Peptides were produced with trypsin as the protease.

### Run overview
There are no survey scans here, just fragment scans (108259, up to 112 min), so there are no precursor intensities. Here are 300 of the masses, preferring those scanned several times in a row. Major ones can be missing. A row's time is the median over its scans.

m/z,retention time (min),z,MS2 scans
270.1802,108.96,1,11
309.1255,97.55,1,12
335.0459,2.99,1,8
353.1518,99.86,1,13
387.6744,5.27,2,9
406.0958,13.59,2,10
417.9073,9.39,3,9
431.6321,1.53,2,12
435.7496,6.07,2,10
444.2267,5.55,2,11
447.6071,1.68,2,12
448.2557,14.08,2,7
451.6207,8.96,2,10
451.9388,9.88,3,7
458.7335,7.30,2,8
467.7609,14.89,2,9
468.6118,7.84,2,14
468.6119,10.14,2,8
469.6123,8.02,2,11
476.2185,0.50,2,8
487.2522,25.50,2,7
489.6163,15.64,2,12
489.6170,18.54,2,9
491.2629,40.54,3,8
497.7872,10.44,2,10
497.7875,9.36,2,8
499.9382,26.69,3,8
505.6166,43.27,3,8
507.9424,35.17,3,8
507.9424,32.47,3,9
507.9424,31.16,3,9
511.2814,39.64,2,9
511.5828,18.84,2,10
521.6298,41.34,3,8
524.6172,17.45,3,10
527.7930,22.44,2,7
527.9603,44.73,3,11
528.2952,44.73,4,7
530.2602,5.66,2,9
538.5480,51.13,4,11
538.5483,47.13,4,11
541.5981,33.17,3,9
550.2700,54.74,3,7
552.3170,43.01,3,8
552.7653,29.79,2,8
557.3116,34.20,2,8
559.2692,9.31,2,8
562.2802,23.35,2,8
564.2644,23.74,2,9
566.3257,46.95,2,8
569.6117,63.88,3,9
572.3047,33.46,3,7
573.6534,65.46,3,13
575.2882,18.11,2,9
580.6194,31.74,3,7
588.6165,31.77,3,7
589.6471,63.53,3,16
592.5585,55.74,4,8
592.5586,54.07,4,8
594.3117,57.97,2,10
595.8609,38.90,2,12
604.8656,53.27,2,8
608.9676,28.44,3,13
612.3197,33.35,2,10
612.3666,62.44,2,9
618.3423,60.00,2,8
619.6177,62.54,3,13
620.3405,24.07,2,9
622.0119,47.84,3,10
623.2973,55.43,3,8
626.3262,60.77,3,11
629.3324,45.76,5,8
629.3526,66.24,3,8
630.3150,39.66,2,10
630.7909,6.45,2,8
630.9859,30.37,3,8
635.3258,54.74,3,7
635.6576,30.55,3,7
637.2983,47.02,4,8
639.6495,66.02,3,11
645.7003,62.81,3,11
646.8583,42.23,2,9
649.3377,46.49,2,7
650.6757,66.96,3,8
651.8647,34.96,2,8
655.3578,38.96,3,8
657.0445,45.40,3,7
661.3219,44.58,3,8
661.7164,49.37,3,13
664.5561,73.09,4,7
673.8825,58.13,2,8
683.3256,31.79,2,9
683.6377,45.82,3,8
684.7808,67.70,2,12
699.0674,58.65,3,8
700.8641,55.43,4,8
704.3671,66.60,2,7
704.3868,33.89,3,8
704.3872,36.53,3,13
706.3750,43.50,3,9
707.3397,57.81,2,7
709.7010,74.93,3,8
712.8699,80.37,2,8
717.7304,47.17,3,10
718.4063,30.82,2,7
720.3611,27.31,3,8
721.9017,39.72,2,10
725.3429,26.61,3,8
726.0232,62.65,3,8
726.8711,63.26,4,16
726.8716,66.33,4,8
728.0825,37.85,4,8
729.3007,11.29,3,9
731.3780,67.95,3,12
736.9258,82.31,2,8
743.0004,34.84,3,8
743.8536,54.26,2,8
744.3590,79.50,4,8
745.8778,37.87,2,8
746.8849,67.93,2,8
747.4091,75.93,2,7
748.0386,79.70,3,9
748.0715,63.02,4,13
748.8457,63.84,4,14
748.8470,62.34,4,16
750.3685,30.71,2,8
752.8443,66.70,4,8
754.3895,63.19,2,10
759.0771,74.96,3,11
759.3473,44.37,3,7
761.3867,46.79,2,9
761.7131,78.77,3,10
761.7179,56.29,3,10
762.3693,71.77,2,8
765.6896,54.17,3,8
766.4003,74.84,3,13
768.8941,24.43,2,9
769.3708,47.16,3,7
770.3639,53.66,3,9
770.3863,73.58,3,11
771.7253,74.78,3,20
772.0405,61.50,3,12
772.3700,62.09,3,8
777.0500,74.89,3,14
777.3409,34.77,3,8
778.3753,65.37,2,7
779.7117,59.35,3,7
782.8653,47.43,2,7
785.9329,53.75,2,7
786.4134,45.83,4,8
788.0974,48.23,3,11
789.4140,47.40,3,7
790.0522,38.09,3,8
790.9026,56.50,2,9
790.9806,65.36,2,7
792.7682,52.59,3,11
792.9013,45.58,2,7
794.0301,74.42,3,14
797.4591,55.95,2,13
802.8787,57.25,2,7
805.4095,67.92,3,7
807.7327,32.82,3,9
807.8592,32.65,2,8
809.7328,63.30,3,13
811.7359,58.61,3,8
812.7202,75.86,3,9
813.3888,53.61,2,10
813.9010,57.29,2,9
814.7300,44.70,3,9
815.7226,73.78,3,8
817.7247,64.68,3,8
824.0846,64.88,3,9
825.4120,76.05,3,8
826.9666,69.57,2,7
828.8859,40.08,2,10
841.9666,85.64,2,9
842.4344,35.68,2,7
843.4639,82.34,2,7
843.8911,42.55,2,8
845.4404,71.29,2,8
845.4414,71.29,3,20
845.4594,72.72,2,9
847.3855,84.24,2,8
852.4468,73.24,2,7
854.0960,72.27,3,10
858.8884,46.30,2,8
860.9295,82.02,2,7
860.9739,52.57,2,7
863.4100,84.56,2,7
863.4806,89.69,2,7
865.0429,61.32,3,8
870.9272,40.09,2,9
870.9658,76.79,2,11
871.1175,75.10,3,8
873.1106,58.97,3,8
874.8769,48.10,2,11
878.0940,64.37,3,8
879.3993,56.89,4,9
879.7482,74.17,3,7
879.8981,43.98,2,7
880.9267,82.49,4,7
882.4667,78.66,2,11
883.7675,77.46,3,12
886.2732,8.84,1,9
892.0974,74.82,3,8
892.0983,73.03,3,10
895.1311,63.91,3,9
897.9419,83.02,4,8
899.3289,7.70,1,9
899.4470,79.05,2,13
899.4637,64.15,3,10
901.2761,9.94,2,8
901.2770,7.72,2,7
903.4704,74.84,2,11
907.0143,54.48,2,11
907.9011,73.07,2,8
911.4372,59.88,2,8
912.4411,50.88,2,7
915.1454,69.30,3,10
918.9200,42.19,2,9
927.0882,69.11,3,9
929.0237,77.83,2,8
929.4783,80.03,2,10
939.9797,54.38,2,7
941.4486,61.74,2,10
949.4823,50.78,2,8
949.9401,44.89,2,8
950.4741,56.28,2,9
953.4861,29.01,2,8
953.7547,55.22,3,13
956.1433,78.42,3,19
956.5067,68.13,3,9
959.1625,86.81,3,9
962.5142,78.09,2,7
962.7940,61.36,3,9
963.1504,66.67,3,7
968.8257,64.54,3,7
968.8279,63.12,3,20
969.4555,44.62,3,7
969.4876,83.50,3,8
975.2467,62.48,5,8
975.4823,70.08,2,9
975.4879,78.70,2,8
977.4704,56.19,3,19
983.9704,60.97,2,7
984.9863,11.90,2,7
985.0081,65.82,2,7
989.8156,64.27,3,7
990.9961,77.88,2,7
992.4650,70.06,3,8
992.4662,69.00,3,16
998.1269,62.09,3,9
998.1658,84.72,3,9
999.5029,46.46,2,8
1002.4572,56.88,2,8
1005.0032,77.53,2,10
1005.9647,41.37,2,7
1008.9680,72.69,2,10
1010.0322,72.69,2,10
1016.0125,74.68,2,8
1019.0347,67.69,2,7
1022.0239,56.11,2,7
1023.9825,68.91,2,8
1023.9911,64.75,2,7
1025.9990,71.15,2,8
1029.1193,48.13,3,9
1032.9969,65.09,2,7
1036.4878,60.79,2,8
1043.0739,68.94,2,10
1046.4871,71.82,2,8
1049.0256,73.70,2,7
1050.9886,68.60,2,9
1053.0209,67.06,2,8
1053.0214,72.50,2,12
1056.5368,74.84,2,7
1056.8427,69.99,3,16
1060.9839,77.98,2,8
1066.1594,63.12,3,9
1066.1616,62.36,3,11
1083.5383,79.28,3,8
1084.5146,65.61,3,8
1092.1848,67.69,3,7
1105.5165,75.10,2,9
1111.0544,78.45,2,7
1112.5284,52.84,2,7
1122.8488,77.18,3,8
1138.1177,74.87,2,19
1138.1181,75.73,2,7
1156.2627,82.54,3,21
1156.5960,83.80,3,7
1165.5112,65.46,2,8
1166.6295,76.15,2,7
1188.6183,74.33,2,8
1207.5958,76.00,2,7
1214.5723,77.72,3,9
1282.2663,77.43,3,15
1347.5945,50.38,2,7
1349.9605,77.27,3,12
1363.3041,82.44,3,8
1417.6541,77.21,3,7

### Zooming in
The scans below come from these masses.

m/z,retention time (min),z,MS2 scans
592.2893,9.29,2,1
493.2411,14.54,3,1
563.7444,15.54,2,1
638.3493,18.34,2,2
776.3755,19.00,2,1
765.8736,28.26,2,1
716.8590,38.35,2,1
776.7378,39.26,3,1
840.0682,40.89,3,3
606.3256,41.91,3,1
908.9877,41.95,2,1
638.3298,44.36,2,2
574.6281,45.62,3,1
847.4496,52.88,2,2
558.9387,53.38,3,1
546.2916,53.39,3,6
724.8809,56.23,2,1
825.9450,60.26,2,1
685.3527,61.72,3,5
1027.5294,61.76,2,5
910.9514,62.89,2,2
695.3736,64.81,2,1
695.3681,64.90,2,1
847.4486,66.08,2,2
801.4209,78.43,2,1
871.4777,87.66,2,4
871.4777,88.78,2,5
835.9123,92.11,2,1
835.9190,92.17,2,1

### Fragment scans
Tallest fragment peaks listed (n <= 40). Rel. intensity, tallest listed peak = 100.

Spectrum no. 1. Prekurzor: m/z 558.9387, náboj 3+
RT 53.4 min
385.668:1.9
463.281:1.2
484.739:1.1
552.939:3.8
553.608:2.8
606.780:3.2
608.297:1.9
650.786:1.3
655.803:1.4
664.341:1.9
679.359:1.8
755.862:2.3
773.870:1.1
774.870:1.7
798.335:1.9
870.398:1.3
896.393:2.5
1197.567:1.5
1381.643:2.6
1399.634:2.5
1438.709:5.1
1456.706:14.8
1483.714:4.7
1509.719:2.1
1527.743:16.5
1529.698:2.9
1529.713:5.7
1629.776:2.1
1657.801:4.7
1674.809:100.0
Best match: FAELLGEVVTDSTKK plus a calcium ion in place of two protons (+37.947 Da), site not determined
How sure: tentative, 40%
Also possible: other - tentative, 60%
Fragment matches:
y_4: 463.28
precursor-H2O(3+): 552.94
y_12(2+): 664.34
y_6: 679.36
b_14-H2O(2+): 755.86
b_7: 798.34
y_11-NH3: 1197.57
y_13-H2O: 1438.71
y_13: 1456.71
y_14-H2O: 1509.72
y_14: 1527.74
precursor: 1674.81

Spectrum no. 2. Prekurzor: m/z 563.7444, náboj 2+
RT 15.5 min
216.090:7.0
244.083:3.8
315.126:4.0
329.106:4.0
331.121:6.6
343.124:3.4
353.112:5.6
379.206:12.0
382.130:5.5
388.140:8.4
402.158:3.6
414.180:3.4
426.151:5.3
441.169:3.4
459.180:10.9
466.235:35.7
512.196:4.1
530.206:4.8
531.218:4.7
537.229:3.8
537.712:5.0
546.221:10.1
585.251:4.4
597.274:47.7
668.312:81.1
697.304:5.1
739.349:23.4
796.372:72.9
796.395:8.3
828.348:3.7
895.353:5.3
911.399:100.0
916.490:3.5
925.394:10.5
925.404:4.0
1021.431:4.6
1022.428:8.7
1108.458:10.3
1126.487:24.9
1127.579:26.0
Best match: SQDGAAMSFGR
How sure: confident, 99%
Fragment matches:
internal DGAA: 315.13
b_3: 331.12
y_3: 379.21
b_4: 388.14
b_5-H2O: 441.17
b_5: 459.18
y_4: 466.24
y_5: 597.27
y_6: 668.31
y_7: 739.35
y_8: 796.37
b_9: 895.35
y_9: 911.40
y_10-H2O: 1021.43
y_10-NH3: 1022.43
precursor: 1126.49

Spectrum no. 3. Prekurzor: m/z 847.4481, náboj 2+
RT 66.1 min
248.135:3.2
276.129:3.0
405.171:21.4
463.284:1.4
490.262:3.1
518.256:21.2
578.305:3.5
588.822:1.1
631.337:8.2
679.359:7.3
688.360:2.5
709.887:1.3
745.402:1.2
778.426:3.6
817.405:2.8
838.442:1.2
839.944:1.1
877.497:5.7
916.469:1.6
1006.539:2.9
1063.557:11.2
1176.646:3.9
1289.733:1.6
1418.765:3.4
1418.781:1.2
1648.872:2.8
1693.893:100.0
Best match: [Carbamidomethyl]-FAELLGEVVTDSTKK
How sure: fairly confident, 90%
Fragment matches:
a_2: 248.14
b_2: 276.13
b_3: 405.17
y_4: 463.28
a_4: 490.26
b_4: 518.26
y_5: 578.31
y_11(2+): 588.82
b_5: 631.34
y_6: 679.36
b_6: 688.36
y_13(2+): 709.89
y_14(2+): 745.40
y_7: 778.43
b_7: 817.41
precursor-H2O(2+): 838.44
y_8: 877.50
b_8: 916.47
y_9: 1006.54
y_10: 1063.56
y_11: 1176.65
y_12: 1289.73
y_13: 1418.78
precursor: 1693.89

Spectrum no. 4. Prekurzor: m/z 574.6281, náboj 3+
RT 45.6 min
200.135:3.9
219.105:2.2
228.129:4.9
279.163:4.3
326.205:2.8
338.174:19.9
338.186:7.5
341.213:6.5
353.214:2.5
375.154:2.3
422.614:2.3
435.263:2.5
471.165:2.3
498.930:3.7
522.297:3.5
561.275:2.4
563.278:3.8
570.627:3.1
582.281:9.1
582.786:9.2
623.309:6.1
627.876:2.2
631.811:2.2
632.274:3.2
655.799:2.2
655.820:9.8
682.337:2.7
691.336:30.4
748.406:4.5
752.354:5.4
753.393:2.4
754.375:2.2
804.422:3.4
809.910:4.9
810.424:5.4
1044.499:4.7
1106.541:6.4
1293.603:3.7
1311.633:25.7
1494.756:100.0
Best match: NIIAFGPEKEGIDYR
How sure: confident, 99%
Fragment matches:
a_2: 200.14
b_2: 228.13
y_2: 338.19
b_3: 341.21
y_10(2+): 582.28
y_10(2+) 13C: 582.79
y_5: 623.31
y_11(2+): 655.82
y_12-H2O(2+): 682.34
y_12(2+): 691.34
y_6: 752.35
y_14(2+): 804.42
y_9: 1106.54
y_11-NH3: 1293.60
y_13: 1494.76

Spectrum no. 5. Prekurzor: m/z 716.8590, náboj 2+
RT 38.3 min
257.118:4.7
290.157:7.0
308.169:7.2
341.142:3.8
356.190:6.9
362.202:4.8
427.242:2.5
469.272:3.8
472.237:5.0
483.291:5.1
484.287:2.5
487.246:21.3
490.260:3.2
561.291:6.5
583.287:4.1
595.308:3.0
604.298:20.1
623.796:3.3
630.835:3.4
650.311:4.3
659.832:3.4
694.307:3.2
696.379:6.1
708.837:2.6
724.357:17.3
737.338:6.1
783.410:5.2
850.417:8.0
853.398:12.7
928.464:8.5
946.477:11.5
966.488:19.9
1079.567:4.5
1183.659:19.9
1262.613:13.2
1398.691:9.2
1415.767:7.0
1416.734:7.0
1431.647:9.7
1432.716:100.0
Best match: GLHFQISYPQDK
How sure: confident, 99%
Fragment matches:
b_3-H2O: 290.16
b_3: 308.17
internal PQD: 341.14
y_4: 487.25
b_5: 583.29
y_5: 650.31
b_6: 696.38
y_6: 737.34
b_7: 783.41
y_7: 850.42
b_8-H2O: 928.46
b_8: 946.48
y_10: 1262.61
precursor: 1432.72

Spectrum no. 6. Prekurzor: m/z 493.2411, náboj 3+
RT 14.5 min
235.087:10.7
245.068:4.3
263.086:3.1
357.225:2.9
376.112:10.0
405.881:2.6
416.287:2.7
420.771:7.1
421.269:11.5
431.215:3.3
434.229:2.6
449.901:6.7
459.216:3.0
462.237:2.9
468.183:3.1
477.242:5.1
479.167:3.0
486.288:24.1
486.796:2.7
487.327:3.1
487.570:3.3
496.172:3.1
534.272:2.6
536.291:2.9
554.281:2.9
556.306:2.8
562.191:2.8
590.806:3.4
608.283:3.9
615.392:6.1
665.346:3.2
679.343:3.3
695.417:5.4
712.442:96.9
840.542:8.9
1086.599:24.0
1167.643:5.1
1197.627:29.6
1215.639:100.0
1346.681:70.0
Best match: MMEDMKPQALKR
How sure: confident, 99%
Fragment matches:
a_2: 235.09
b_2: 263.09
internal MED: 376.11
y_7(2+): 420.77
y_8(2+): 486.29
y_4: 487.33
precursor-NH3(3+): 487.57
y_5: 615.39
y_6-NH3: 695.42
y_6: 712.44
y_7: 840.54
y_9: 1086.60
y_10-H2O: 1197.63
y_10: 1215.64
y_11: 1346.68

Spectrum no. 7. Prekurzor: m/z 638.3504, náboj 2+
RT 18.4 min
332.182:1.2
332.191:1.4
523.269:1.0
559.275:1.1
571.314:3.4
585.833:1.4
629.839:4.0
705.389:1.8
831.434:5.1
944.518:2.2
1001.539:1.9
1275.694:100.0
Best match: VRDLSPYIGQK
How sure: fairly confident, 90%
Fragment matches:
y_3: 332.19
b_5: 571.31
precursor-NH3(2+): 629.84
y_6: 705.39
b_7: 831.43
b_8: 944.52
b_9: 1001.54
precursor: 1275.69

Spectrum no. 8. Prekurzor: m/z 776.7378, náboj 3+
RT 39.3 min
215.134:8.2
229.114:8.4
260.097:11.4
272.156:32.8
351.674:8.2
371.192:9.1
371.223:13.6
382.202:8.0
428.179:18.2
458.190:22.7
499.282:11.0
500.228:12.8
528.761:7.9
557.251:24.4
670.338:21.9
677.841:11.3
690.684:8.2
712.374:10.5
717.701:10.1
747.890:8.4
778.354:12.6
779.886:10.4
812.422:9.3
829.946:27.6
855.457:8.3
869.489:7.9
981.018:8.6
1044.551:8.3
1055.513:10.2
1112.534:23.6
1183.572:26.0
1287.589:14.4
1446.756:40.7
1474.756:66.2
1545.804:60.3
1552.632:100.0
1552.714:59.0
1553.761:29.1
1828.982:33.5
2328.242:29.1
Best match: AAVEEGIIAGGGSAYIHASKEVAK
How sure: fairly confident, 90%
Fragment matches:
b_4: 371.19
b_5: 500.23
b_6: 557.25
b_7: 670.34
y_17(2+): 829.95
y_8: 869.49
b_14: 1183.57
y_15: 1474.76
y_16: 1545.80
y_19: 1828.98
Apparently also in the isolation window: TVAVAGNEFYVNAAK, 2+, precursor 777.40. Ions: b_6 499.28, y_7 812.42, y_9 1055.51, y_10 1112.53

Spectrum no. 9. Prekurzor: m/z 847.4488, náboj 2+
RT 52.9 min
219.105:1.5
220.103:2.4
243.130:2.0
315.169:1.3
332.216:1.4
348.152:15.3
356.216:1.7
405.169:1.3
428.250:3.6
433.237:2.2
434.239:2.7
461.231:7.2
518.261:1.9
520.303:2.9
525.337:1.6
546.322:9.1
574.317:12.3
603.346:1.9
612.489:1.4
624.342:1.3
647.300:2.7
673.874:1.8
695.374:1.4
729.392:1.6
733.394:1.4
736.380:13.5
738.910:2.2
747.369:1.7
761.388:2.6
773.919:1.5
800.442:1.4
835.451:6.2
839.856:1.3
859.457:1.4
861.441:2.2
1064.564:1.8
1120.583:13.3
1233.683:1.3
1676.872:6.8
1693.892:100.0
Best match: FAELLGEVVTDSTK[Carbamidomethyl]K
How sure: leaning, 65%
Also possible: other - doubtful, 35%
Fragment matches:
b_3: 348.15
internal ELL: 356.22
b_4: 461.23
y_4: 520.30
a_5: 546.32
b_5: 574.32
y_12(2+): 673.87
y_13-H2O(2+): 729.39
y_6: 736.38
y_14(2+): 773.92
y_7: 835.45
b_8: 859.46
y_10: 1120.58
y_11: 1233.68
precursor: 1693.89

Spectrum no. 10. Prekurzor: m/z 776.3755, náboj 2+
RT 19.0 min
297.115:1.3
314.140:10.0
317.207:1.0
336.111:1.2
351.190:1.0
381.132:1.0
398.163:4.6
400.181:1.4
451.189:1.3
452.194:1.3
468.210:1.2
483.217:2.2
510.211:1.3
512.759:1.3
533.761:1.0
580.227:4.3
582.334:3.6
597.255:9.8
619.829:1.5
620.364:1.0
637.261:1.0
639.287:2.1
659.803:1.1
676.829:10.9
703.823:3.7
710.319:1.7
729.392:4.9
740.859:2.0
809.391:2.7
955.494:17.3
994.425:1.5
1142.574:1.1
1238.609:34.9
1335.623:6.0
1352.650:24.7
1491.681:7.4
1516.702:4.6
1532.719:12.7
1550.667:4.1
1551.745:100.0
Best match: AQNPGEPEFHQAVK
How sure: fairly confident, 90%
Fragment matches:
b_3-NH3: 297.12
internal NPGE: 398.16
b_5-NH3: 451.19
y_9-H2O(2+): 533.76
b_6-NH3: 580.23
y_5: 582.33
b_6: 597.26
internal PEFHQ: 639.29
y_12(2+): 676.83
internal PEFHQA: 710.32
y_13(2+): 740.86
y_8: 955.49
y_11: 1238.61
y_12-NH3: 1335.62
y_12: 1352.65
precursor: 1551.75

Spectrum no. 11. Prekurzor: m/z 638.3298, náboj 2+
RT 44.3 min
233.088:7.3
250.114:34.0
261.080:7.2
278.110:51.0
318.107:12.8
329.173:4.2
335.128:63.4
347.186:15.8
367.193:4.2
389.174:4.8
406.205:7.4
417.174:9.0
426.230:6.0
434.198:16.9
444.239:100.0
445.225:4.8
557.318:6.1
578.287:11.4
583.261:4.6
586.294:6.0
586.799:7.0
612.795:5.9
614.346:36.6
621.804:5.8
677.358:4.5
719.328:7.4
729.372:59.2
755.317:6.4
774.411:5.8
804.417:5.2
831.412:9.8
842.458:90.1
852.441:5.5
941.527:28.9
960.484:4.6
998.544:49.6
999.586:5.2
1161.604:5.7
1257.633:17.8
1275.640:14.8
Best match: NYGVIDGIPEAK
How sure: confident, 99%
Fragment matches:
a_2: 250.11
b_2-NH3: 261.08
b_2: 278.11
b_3-NH3: 318.11
y_3-H2O: 329.17
b_3: 335.13
y_3: 347.19
a_4: 406.21
b_4-NH3: 417.17
y_4-H2O: 426.23
b_4: 434.20
y_4: 444.24
y_5: 557.32
y_6: 614.35
b_7: 719.33
y_7: 729.37
y_8: 842.46
y_9: 941.53
y_10: 998.54
y_11: 1161.60
precursor: 1275.64

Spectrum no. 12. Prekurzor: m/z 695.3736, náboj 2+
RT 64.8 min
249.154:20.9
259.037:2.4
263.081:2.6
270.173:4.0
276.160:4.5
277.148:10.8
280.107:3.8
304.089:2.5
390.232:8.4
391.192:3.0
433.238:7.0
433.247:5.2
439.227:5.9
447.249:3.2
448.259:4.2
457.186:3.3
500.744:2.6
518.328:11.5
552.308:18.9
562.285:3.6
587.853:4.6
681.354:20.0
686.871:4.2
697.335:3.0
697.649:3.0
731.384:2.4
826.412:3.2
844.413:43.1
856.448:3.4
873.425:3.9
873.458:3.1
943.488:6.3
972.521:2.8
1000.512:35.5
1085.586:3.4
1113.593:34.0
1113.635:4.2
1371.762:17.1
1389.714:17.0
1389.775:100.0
Best match: YILGVYELYTR
How sure: confident, 99%
Fragment matches:
a_2: 249.15
y_2: 276.16
b_2: 277.15
b_3: 390.23
y_3: 439.23
y_4: 552.31
y_5: 681.35
precursor-NH3(2+): 686.87
y_6-H2O: 826.41
y_6: 844.41
y_7: 943.49
y_8: 1000.51
y_9: 1113.59

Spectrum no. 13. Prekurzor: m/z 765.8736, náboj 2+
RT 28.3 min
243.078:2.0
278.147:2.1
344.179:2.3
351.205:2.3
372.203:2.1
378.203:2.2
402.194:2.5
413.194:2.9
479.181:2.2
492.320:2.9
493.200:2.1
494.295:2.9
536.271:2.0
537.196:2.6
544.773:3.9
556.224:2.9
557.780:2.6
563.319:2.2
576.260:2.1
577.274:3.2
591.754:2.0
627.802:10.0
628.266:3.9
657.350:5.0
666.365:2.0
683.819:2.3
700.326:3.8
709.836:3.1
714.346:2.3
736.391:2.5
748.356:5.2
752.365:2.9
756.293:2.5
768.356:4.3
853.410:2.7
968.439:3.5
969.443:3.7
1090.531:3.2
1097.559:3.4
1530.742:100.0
Best match: LYTGKDTPVDYMK
How sure: confident, 99%
Fragment matches:
b_3: 378.20
b_5: 563.32
y_10(2+): 577.27
y_11(2+): 627.80
b_12-H2O(2+): 683.82
y_12-H2O(2+): 700.33
y_6: 752.37
y_7: 853.41
y_8: 968.44
y_8 13C: 969.44
b_10: 1090.53
precursor: 1530.74

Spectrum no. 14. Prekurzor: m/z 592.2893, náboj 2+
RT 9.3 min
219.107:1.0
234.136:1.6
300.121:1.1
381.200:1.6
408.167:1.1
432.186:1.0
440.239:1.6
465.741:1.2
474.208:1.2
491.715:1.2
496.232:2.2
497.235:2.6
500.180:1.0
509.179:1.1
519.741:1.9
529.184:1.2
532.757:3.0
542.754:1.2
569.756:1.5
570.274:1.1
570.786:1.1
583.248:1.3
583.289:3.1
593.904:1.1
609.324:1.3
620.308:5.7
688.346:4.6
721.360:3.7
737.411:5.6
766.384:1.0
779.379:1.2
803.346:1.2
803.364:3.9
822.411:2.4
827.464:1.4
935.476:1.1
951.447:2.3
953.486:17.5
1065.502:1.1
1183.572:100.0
Best match: TESEKIDFSK
How sure: confident, 99%
Fragment matches:
b_3-H2O: 300.12
y_4: 496.23
y_9-H2O(2+): 532.76
precursor-H2O(2+): 583.29
y_5: 609.32
b_6: 688.35
y_6: 737.41
b_7: 803.36
y_8-H2O: 935.48
y_8: 953.49
y_9-NH3: 1065.50
precursor: 1183.57

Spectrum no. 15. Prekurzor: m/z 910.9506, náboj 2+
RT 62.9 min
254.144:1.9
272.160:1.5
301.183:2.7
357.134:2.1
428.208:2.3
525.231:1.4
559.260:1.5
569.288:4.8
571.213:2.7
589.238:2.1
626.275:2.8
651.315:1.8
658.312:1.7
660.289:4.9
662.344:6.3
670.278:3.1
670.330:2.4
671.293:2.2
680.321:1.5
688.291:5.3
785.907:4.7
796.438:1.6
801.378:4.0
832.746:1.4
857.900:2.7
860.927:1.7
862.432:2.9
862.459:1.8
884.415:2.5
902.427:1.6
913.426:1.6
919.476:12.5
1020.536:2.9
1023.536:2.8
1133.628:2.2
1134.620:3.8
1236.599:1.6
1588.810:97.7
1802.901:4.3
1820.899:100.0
Best match: TMPDGSVLTGTVESTLGR
How sure: fairly confident, 90%
Fragment matches:
internal LTG: 272.16
internal PDGSVL: 569.29
b_6-H2O: 571.21
b_6: 589.24
y_6: 662.34
b_7-H2O: 670.28
b_7: 688.29
y_16-H2O(2+): 785.91
b_8: 801.38
y_8: 862.46
b_9-H2O: 884.42
b_9: 902.43
y_9: 919.48
y_10: 1020.54
y_11: 1133.63
y_16: 1588.81
precursor: 1820.90

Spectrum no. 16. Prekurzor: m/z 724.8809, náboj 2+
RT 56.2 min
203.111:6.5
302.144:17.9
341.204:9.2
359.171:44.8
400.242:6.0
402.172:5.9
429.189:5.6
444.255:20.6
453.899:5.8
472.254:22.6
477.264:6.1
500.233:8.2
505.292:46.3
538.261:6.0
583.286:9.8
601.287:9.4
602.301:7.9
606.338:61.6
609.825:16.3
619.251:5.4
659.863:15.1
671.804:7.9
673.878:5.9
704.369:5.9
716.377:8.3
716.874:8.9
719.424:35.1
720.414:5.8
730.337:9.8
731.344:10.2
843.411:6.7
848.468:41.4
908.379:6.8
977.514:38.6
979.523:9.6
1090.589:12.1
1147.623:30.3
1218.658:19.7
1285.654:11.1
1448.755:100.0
Best match: MVAGLEEITSGTLK
How sure: confident, 99%
Fragment matches:
b_4: 359.17
b_5: 472.25
y_5: 505.29
b_6-H2O: 583.29
b_6: 601.29
y_6: 606.34
y_12(2+): 609.83
precursor-NH3(2+): 716.38
precursor-NH3(2+) 13C: 716.87
y_7: 719.42
b_7: 730.34
b_8: 843.41
y_8: 848.47
y_9: 977.51
y_10: 1090.59
y_11: 1147.62
y_12: 1218.66
precursor: 1448.76

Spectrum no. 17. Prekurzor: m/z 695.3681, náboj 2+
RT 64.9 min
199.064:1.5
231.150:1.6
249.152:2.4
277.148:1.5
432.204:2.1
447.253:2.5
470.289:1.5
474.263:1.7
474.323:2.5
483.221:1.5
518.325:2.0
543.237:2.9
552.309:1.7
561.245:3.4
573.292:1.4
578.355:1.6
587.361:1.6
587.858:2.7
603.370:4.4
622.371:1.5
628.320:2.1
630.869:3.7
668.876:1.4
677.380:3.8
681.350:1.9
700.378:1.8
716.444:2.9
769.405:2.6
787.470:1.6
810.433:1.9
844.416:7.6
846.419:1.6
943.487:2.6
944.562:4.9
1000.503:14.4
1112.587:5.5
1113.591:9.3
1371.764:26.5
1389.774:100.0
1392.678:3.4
Same precursor as scan 12 and at about the same time. The peaks in common include that scan's b_2, y_4, y_5, y_6, y_7, y_8 and y_9.
Best match: YILGVYELYTR
How sure: confident, 99%
Fragment matches:
b_2: 277.15
b_4: 447.25
y_4: 552.31
y_5: 681.35
y_6: 844.42
y_7: 943.49
y_8: 1000.50
y_9: 1113.59

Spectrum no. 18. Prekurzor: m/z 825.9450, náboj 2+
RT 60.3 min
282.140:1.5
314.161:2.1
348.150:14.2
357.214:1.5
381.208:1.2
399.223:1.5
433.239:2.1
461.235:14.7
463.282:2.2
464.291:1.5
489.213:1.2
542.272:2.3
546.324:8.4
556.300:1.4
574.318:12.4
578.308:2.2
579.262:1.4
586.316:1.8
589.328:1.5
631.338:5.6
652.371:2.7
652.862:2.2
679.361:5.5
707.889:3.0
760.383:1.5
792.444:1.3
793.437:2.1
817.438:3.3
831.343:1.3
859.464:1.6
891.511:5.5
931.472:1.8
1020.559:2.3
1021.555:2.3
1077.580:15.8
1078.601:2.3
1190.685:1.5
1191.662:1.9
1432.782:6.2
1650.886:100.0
Best match: no peptide assigned

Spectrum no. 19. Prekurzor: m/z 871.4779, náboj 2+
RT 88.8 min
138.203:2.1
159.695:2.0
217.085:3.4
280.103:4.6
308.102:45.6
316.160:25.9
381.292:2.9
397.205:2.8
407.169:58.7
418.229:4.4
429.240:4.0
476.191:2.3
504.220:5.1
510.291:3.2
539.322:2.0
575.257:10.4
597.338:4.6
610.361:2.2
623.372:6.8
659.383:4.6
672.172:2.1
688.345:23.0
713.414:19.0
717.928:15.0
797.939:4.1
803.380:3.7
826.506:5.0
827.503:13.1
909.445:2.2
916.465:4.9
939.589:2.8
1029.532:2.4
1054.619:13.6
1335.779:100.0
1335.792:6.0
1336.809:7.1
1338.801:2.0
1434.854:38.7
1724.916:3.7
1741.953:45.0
Best match: FC[Carbamidomethyl]VPAIDIIPVVEAAK
How sure: confident, 99%
Fragment matches:
b_2: 308.10
internal PAID: 397.21
b_3: 407.17
y_4: 418.23
b_4: 504.22
internal PAIDI: 510.29
b_5: 575.26
internal PAIDII: 623.37
y_13-H2O(2+): 659.38
b_6: 688.35
y_7: 713.41
y_14(2+): 717.93
y_15(2+): 797.94
b_7: 803.38
y_8: 826.51
b_8: 916.47
y_9: 939.59
b_9: 1029.53
y_10: 1054.62
y_13: 1335.79
y_14: 1434.85
precursor: 1741.95

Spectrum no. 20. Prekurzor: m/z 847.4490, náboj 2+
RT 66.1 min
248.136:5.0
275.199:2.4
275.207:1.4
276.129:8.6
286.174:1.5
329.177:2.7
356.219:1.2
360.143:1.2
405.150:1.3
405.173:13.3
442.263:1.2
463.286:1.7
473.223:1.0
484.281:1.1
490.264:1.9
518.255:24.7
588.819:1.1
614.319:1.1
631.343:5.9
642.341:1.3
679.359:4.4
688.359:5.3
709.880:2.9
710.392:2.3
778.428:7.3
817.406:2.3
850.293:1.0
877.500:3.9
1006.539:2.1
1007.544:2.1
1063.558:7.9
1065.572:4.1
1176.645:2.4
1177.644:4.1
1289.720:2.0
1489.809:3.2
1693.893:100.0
Same precursor as scan 3 and at about the same time. Recurring here: scan 3's y_7, y_8, y_9, y_10, y_11, y_11(2+), y_12 and y_13(2+).
Best match: [Carbamidomethyl]-FAELLGEVVTDSTKK
How sure: fairly confident, 90%
Fragment matches:
a_2: 248.14
y_2: 275.21
b_2: 276.13
internal ELL: 356.22
b_3: 405.17
y_4: 463.29
a_4: 490.26
b_4: 518.26
y_11(2+): 588.82
b_5: 631.34
y_6: 679.36
b_6: 688.36
y_13(2+): 709.88
y_7: 778.43
b_7: 817.41
y_8: 877.50
y_9: 1006.54
y_9 13C: 1007.54
y_10: 1063.56
y_11: 1176.65
y_12: 1289.72
y_14: 1489.81
precursor: 1693.89

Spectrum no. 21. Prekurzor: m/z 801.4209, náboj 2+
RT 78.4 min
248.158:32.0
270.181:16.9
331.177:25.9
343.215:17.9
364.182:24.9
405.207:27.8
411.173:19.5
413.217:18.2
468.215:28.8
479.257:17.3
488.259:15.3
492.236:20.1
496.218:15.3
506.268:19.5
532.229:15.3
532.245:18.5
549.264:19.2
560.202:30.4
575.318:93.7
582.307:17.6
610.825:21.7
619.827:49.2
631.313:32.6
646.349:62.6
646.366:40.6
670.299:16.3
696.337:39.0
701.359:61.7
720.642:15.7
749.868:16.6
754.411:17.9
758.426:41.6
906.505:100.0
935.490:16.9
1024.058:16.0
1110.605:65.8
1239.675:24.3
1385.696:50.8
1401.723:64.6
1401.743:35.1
Best match: SLYQGFFLAPMVTK
How sure: confident, 99%
Fragment matches:
y_2: 248.16
b_3: 364.18
internal LYQ: 405.21
internal LAPM: 413.22
b_4: 492.24
internal YQGF: 496.22
b_5-NH3: 532.25
b_5: 549.26
y_5: 575.32
y_11-H2O(2+): 610.83
y_11(2+): 619.83
y_6: 646.37
b_6: 696.34
y_12(2+): 701.36
y_8: 906.51
y_10: 1110.61
y_12: 1401.72

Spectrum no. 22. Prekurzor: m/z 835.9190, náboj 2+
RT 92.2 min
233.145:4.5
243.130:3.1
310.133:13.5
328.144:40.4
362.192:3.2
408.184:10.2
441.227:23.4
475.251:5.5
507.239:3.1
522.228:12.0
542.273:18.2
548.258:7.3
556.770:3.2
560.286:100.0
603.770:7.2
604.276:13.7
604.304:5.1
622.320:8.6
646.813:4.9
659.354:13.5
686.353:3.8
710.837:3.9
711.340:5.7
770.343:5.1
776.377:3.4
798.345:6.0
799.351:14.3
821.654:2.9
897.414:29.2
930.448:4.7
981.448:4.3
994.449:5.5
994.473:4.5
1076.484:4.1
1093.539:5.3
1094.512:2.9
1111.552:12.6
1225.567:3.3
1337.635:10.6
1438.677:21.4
Best match: TIPYFNFEVPTELT
How sure: fairly confident, 90%
Fragment matches:
y_2: 233.15
internal EL: 243.13
y_3: 362.19
internal PTEL: 441.23
b_4: 475.25
internal PYFN: 522.23
y_5-H2O: 542.27
y_5: 560.29
b_5-H2O: 604.30
b_5: 622.32
y_6: 659.35
internal PYFNFE: 798.35
b_8-H2O: 994.47
b_9-H2O: 1093.54
b_9-NH3: 1094.51
b_9: 1111.55
b_12: 1438.68

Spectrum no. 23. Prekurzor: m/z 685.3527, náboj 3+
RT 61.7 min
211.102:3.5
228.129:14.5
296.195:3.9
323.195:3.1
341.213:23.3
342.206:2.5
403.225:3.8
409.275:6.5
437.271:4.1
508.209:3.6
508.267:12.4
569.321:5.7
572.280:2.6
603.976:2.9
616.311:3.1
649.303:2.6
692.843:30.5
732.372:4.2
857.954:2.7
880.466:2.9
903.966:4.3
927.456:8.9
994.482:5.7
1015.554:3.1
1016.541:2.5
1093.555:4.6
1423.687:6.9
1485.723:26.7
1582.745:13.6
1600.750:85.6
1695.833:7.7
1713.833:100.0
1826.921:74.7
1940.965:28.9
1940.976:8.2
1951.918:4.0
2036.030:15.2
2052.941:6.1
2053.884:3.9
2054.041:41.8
Best match: INLIDTPGHVDFTVEVER
How sure: tentative, 50%
Also possible: INIIDTPGHVDFTVEVER - tentative, 50%
Fragment matches under the best match:
b_2-NH3: 211.10
b_2: 228.13
b_3: 341.21
y_3: 403.23
b_4-NH3: 437.27
b_5: 569.32
y_12(2+): 692.84
y_6: 732.37
y_8: 994.48
y_9: 1093.56
b_13: 1423.69
y_13: 1485.72
y_14-H2O: 1582.75
y_14: 1600.75
y_15-H2O: 1695.83
y_15: 1713.83
y_16: 1826.92
y_17: 1940.98
precursor: 2054.04

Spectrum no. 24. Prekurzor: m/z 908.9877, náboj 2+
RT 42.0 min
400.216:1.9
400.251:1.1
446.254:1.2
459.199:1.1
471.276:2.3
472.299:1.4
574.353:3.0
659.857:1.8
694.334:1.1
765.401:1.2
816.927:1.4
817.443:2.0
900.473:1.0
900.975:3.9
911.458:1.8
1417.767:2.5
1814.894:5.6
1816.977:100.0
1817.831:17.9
Best match: ALSQVGPYDAQLKELGK
How sure: fairly confident, 90%
Fragment matches:
b_4: 400.22
y_4: 446.25
y_5: 574.35
y_12(2+): 659.86
y_15(2+): 816.93
precursor-NH3(2+): 900.47
y_13: 1417.77
precursor: 1816.98

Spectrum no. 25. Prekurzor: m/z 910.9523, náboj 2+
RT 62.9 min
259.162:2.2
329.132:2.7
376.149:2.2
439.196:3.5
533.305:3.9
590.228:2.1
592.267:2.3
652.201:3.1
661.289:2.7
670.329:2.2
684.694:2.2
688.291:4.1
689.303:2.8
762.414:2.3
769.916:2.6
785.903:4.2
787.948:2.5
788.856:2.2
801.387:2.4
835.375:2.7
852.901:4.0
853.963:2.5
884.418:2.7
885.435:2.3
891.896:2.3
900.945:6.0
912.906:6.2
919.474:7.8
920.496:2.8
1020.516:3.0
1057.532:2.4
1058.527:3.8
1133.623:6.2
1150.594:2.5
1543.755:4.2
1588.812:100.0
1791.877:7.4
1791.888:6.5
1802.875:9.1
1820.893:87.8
The same precursor as scan 15 and at about the same time. The peaks in common include that scan's b_7, b_8, y_9, y_10, y_11 and y_16.
Best match: TMPDGSVLTGTVESTLGR
How sure: fairly confident, 90%
Fragment matches:
y_5: 533.31
b_7: 688.29
y_16-H2O(2+): 785.90
b_8: 801.39
b_9-H2O: 884.42
y_9: 919.47
y_10: 1020.52
y_11: 1133.62
y_16: 1588.81
precursor: 1820.89

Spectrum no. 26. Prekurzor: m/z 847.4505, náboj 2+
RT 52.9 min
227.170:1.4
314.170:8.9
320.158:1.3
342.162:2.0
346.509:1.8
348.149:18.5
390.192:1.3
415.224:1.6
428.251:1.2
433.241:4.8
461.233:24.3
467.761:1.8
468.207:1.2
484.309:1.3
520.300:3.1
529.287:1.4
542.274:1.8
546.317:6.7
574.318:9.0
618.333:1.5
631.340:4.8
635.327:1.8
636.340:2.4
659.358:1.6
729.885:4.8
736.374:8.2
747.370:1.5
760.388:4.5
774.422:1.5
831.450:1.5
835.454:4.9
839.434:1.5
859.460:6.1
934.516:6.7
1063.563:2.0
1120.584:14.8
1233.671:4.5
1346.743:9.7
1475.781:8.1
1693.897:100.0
Best match: FAELLGEVVTDSTK[Carbamidomethyl]K
How sure: leaning, 65%
Also possible: FAELLGEVVTD[Carbamidomethyl]STKK - doubtful, 5%; other - doubtful, 30%
Fragment matches under the best match:
internal AEL: 314.17
a_3: 320.16
b_3: 348.15
a_4: 433.24
b_4: 461.23
y_8(2+): 467.76
y_4: 520.30
b_5: 574.32
b_6: 631.34
y_5: 635.33
y_13-NH3(2+): 729.89
y_6: 736.37
b_7: 760.39
a_8: 831.45
y_7: 835.45
b_8: 859.46
y_8: 934.52
y_9: 1063.56
y_10: 1120.58
y_11: 1233.67
y_12: 1346.74
y_13: 1475.78
precursor: 1693.90

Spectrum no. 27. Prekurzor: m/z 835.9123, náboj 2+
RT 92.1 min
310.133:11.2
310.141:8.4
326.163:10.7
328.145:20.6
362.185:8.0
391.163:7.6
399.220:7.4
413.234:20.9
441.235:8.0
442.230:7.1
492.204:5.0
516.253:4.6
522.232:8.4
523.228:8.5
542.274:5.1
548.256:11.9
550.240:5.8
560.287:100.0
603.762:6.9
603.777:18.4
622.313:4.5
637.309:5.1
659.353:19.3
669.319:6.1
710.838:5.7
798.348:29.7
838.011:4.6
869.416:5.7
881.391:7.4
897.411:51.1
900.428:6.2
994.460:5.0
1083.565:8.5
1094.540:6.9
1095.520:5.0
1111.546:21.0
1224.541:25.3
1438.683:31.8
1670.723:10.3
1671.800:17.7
The same precursor as scan 22 and at about the same time. The peaks in common include that scan's b_5, b_9, b_12, y_3, y_5 and y_6.
Best match: TIPYFNFEVPTELT
How sure: fairly confident, 90%
Fragment matches:
internal PTE: 328.15
y_3: 362.19
internal PYFN: 522.23
y_5-H2O: 542.27
y_5: 560.29
b_5: 622.31
y_6: 659.35
b_8-H2O: 994.46
b_9-NH3: 1094.54
b_9: 1111.55
b_12: 1438.68

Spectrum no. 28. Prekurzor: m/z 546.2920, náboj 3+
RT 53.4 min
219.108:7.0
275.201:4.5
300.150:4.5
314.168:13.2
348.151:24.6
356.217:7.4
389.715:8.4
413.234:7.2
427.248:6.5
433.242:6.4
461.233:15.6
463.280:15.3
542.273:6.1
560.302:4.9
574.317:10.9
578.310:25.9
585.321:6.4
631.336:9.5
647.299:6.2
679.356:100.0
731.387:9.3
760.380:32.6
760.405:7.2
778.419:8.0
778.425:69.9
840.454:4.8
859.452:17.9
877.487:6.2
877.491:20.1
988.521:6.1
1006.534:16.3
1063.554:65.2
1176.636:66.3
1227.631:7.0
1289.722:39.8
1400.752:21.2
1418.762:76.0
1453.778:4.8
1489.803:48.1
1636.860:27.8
Compared with scan 3, the neutral mass is about 57.03 Da lighter. Shared peaks include that scan's y_6, y_7, y_8, y_9, y_10, y_11, y_12 and y_13. Shifted by that mass: that scan's b_2 to 219.11, b_3 to 348.15, b_4 to 461.23, b_5 to 574.32, b_6 to 631.34.
Best match: FAELLGEVVTDSTKK
How sure: confident, 99%
Fragment matches:
b_2: 219.11
y_2: 275.20
internal LGE: 300.15
internal AEL: 314.17
b_3: 348.15
internal ELL: 356.22
y_7(2+): 389.72
internal ELLG: 413.23
internal AELL: 427.25
a_4: 433.24
b_4: 461.23
y_4: 463.28
y_5-H2O: 560.30
b_5: 574.32
y_5: 578.31
b_6: 631.34
y_6: 679.36
b_7: 760.38
y_7-H2O: 760.41
y_7: 778.43
b_8: 859.45
y_8: 877.49
y_9-H2O: 988.52
y_9: 1006.53
y_10: 1063.55
y_11: 1176.64
y_12: 1289.72
y_13-H2O: 1400.75
y_13: 1418.76
y_14: 1489.80
precursor: 1636.86

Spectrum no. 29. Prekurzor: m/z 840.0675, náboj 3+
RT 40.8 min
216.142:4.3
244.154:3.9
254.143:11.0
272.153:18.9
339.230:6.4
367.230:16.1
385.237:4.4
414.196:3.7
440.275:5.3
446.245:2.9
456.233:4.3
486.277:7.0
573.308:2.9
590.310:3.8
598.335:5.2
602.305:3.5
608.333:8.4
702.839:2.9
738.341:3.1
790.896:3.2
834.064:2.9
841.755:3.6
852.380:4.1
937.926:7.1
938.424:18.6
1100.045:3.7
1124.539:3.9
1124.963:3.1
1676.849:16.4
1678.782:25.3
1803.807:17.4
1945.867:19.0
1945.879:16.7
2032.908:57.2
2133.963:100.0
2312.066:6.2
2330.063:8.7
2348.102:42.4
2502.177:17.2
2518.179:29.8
Best match: GITITSAATTC[Carbamidomethyl]HWTLEENC[Carbamidomethyl]KPK
How sure: fairly confident, 90%
Fragment matches:
b_4-H2O: 367.23
precursor-H2O(3+): 834.06
y_15(2+): 937.93
y_14: 1803.81
y_16: 1945.88
y_17: 2032.91
y_18: 2133.96
y_20-H2O: 2330.06
y_20: 2348.10
precursor: 2518.18

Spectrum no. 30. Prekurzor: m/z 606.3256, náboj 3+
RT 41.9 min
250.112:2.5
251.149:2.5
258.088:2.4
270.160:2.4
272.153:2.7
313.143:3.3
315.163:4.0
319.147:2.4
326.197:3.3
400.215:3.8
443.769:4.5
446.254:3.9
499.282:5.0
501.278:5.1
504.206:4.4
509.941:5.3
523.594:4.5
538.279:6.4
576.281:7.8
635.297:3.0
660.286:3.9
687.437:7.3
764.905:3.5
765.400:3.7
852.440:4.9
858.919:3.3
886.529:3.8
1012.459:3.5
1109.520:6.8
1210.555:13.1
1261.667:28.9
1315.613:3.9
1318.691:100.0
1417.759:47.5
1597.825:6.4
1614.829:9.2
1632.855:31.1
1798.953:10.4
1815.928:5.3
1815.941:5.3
Same neutral mass as scan 24, at another charge and at about the same time. Recurring here: scan 24's b_4, y_4 and y_13.
Best match: ALSQVGPYDAQLKELGK
How sure: confident, 99%
Fragment matches:
internal SQV: 315.16
b_4: 400.22
y_8(2+): 443.77
y_4: 446.25
b_5: 499.28
y_9(2+): 501.28
y_6: 687.44
y_14-NH3(2+): 764.91
y_8: 886.53
y_11: 1261.67
y_12: 1318.69
y_13: 1417.76
y_15-H2O: 1614.83
y_15: 1632.86

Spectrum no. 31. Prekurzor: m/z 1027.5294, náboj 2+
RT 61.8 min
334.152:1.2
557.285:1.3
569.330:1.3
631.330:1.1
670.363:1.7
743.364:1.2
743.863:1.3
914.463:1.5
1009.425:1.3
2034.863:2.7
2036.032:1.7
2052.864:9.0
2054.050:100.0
Best match: INLIDTPGHVDFTVEVER
How sure: doubtful, 30%
Also possible: INIIDTPGHVDFTVEVER - doubtful, 30%; other - tentative, 40%
Fragment matches under the best match:
b_5: 569.33
y_5: 631.33
y_13(2+): 743.36
y_13(2+) 13C: 743.86
precursor: 2054.05

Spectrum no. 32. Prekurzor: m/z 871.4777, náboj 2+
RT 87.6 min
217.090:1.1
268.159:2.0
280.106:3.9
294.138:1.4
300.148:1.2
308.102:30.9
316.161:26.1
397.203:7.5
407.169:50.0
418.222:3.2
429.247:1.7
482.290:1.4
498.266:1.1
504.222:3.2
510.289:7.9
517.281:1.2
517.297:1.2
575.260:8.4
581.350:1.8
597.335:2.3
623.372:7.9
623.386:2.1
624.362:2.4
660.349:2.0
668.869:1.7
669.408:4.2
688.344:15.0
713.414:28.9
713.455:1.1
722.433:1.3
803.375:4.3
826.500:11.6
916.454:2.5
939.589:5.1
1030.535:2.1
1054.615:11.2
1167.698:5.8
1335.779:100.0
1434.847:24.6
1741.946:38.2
Same precursor as scan 19. The peaks in common include that scan's b_8, y_4, y_7, y_8, y_9, y_10, y_13 and y_14.
Best match: FC[Carbamidomethyl]VPAIDIIPVVEAAK
How sure: confident, 99%
Fragment matches:
a_2: 280.11
b_2: 308.10
internal PAID: 397.20
b_3: 407.17
y_4: 418.22
b_4: 504.22
internal PAIDI: 510.29
y_5: 517.30
b_5: 575.26
internal PAIDII: 623.37
a_6: 660.35
b_6: 688.34
y_7: 713.41
b_7: 803.38
y_8: 826.50
b_8: 916.45
y_9: 939.59
y_10: 1054.62
y_11: 1167.70
y_13: 1335.78
y_14: 1434.85
precursor: 1741.95

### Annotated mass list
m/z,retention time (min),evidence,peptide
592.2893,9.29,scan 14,TESEKIDFSK
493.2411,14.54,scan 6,MMEDMKPQALKR
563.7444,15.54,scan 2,SQDGAAMSFGR
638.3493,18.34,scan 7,VRDLSPYIGQK
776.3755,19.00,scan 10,AQNPGEPEFHQAVK
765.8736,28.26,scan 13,LYTGKDTPVDYMK
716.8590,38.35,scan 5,GLHFQISYPQDK
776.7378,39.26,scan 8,AAVEEGIIAGGGSAYIHASKEVAK
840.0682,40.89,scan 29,GITITSAATTC[Carbamidomethyl]HWTLEENC[Carbamidomethyl]KPK
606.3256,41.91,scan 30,ALSQVGPYDAQLKELGK
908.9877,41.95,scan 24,ALSQVGPYDAQLKELGK
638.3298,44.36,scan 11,NYGVIDGIPEAK
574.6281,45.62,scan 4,NIIAFGPEKEGIDYR
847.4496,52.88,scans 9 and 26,FAELLGEVVTDSTK[Carbamidomethyl]K (uncertain)
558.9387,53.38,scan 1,"FAELLGEVVTDSTKK plus a calcium ion in place of two protons (+37.947 Da), site not determined (only a guess)"
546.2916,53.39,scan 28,FAELLGEVVTDSTKK
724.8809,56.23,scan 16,MVAGLEEITSGTLK
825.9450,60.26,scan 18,unassigned
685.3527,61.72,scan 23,INLIDTPGHVDFTVEVER (I or L uncertain)
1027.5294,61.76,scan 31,INLIDTPGHVDFTVEVER (only a guess)
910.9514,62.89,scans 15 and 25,TMPDGSVLTGTVESTLGR
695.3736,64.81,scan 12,YILGVYELYTR
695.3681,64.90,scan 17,YILGVYELYTR
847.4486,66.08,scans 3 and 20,[Carbamidomethyl]-FAELLGEVVTDSTKK
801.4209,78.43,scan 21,SLYQGFFLAPMVTK
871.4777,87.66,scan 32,FC[Carbamidomethyl]VPAIDIIPVVEAAK
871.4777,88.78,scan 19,FC[Carbamidomethyl]VPAIDIIPVVEAAK
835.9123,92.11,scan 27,TIPYFNFEVPTELT
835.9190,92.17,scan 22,TIPYFNFEVPTELT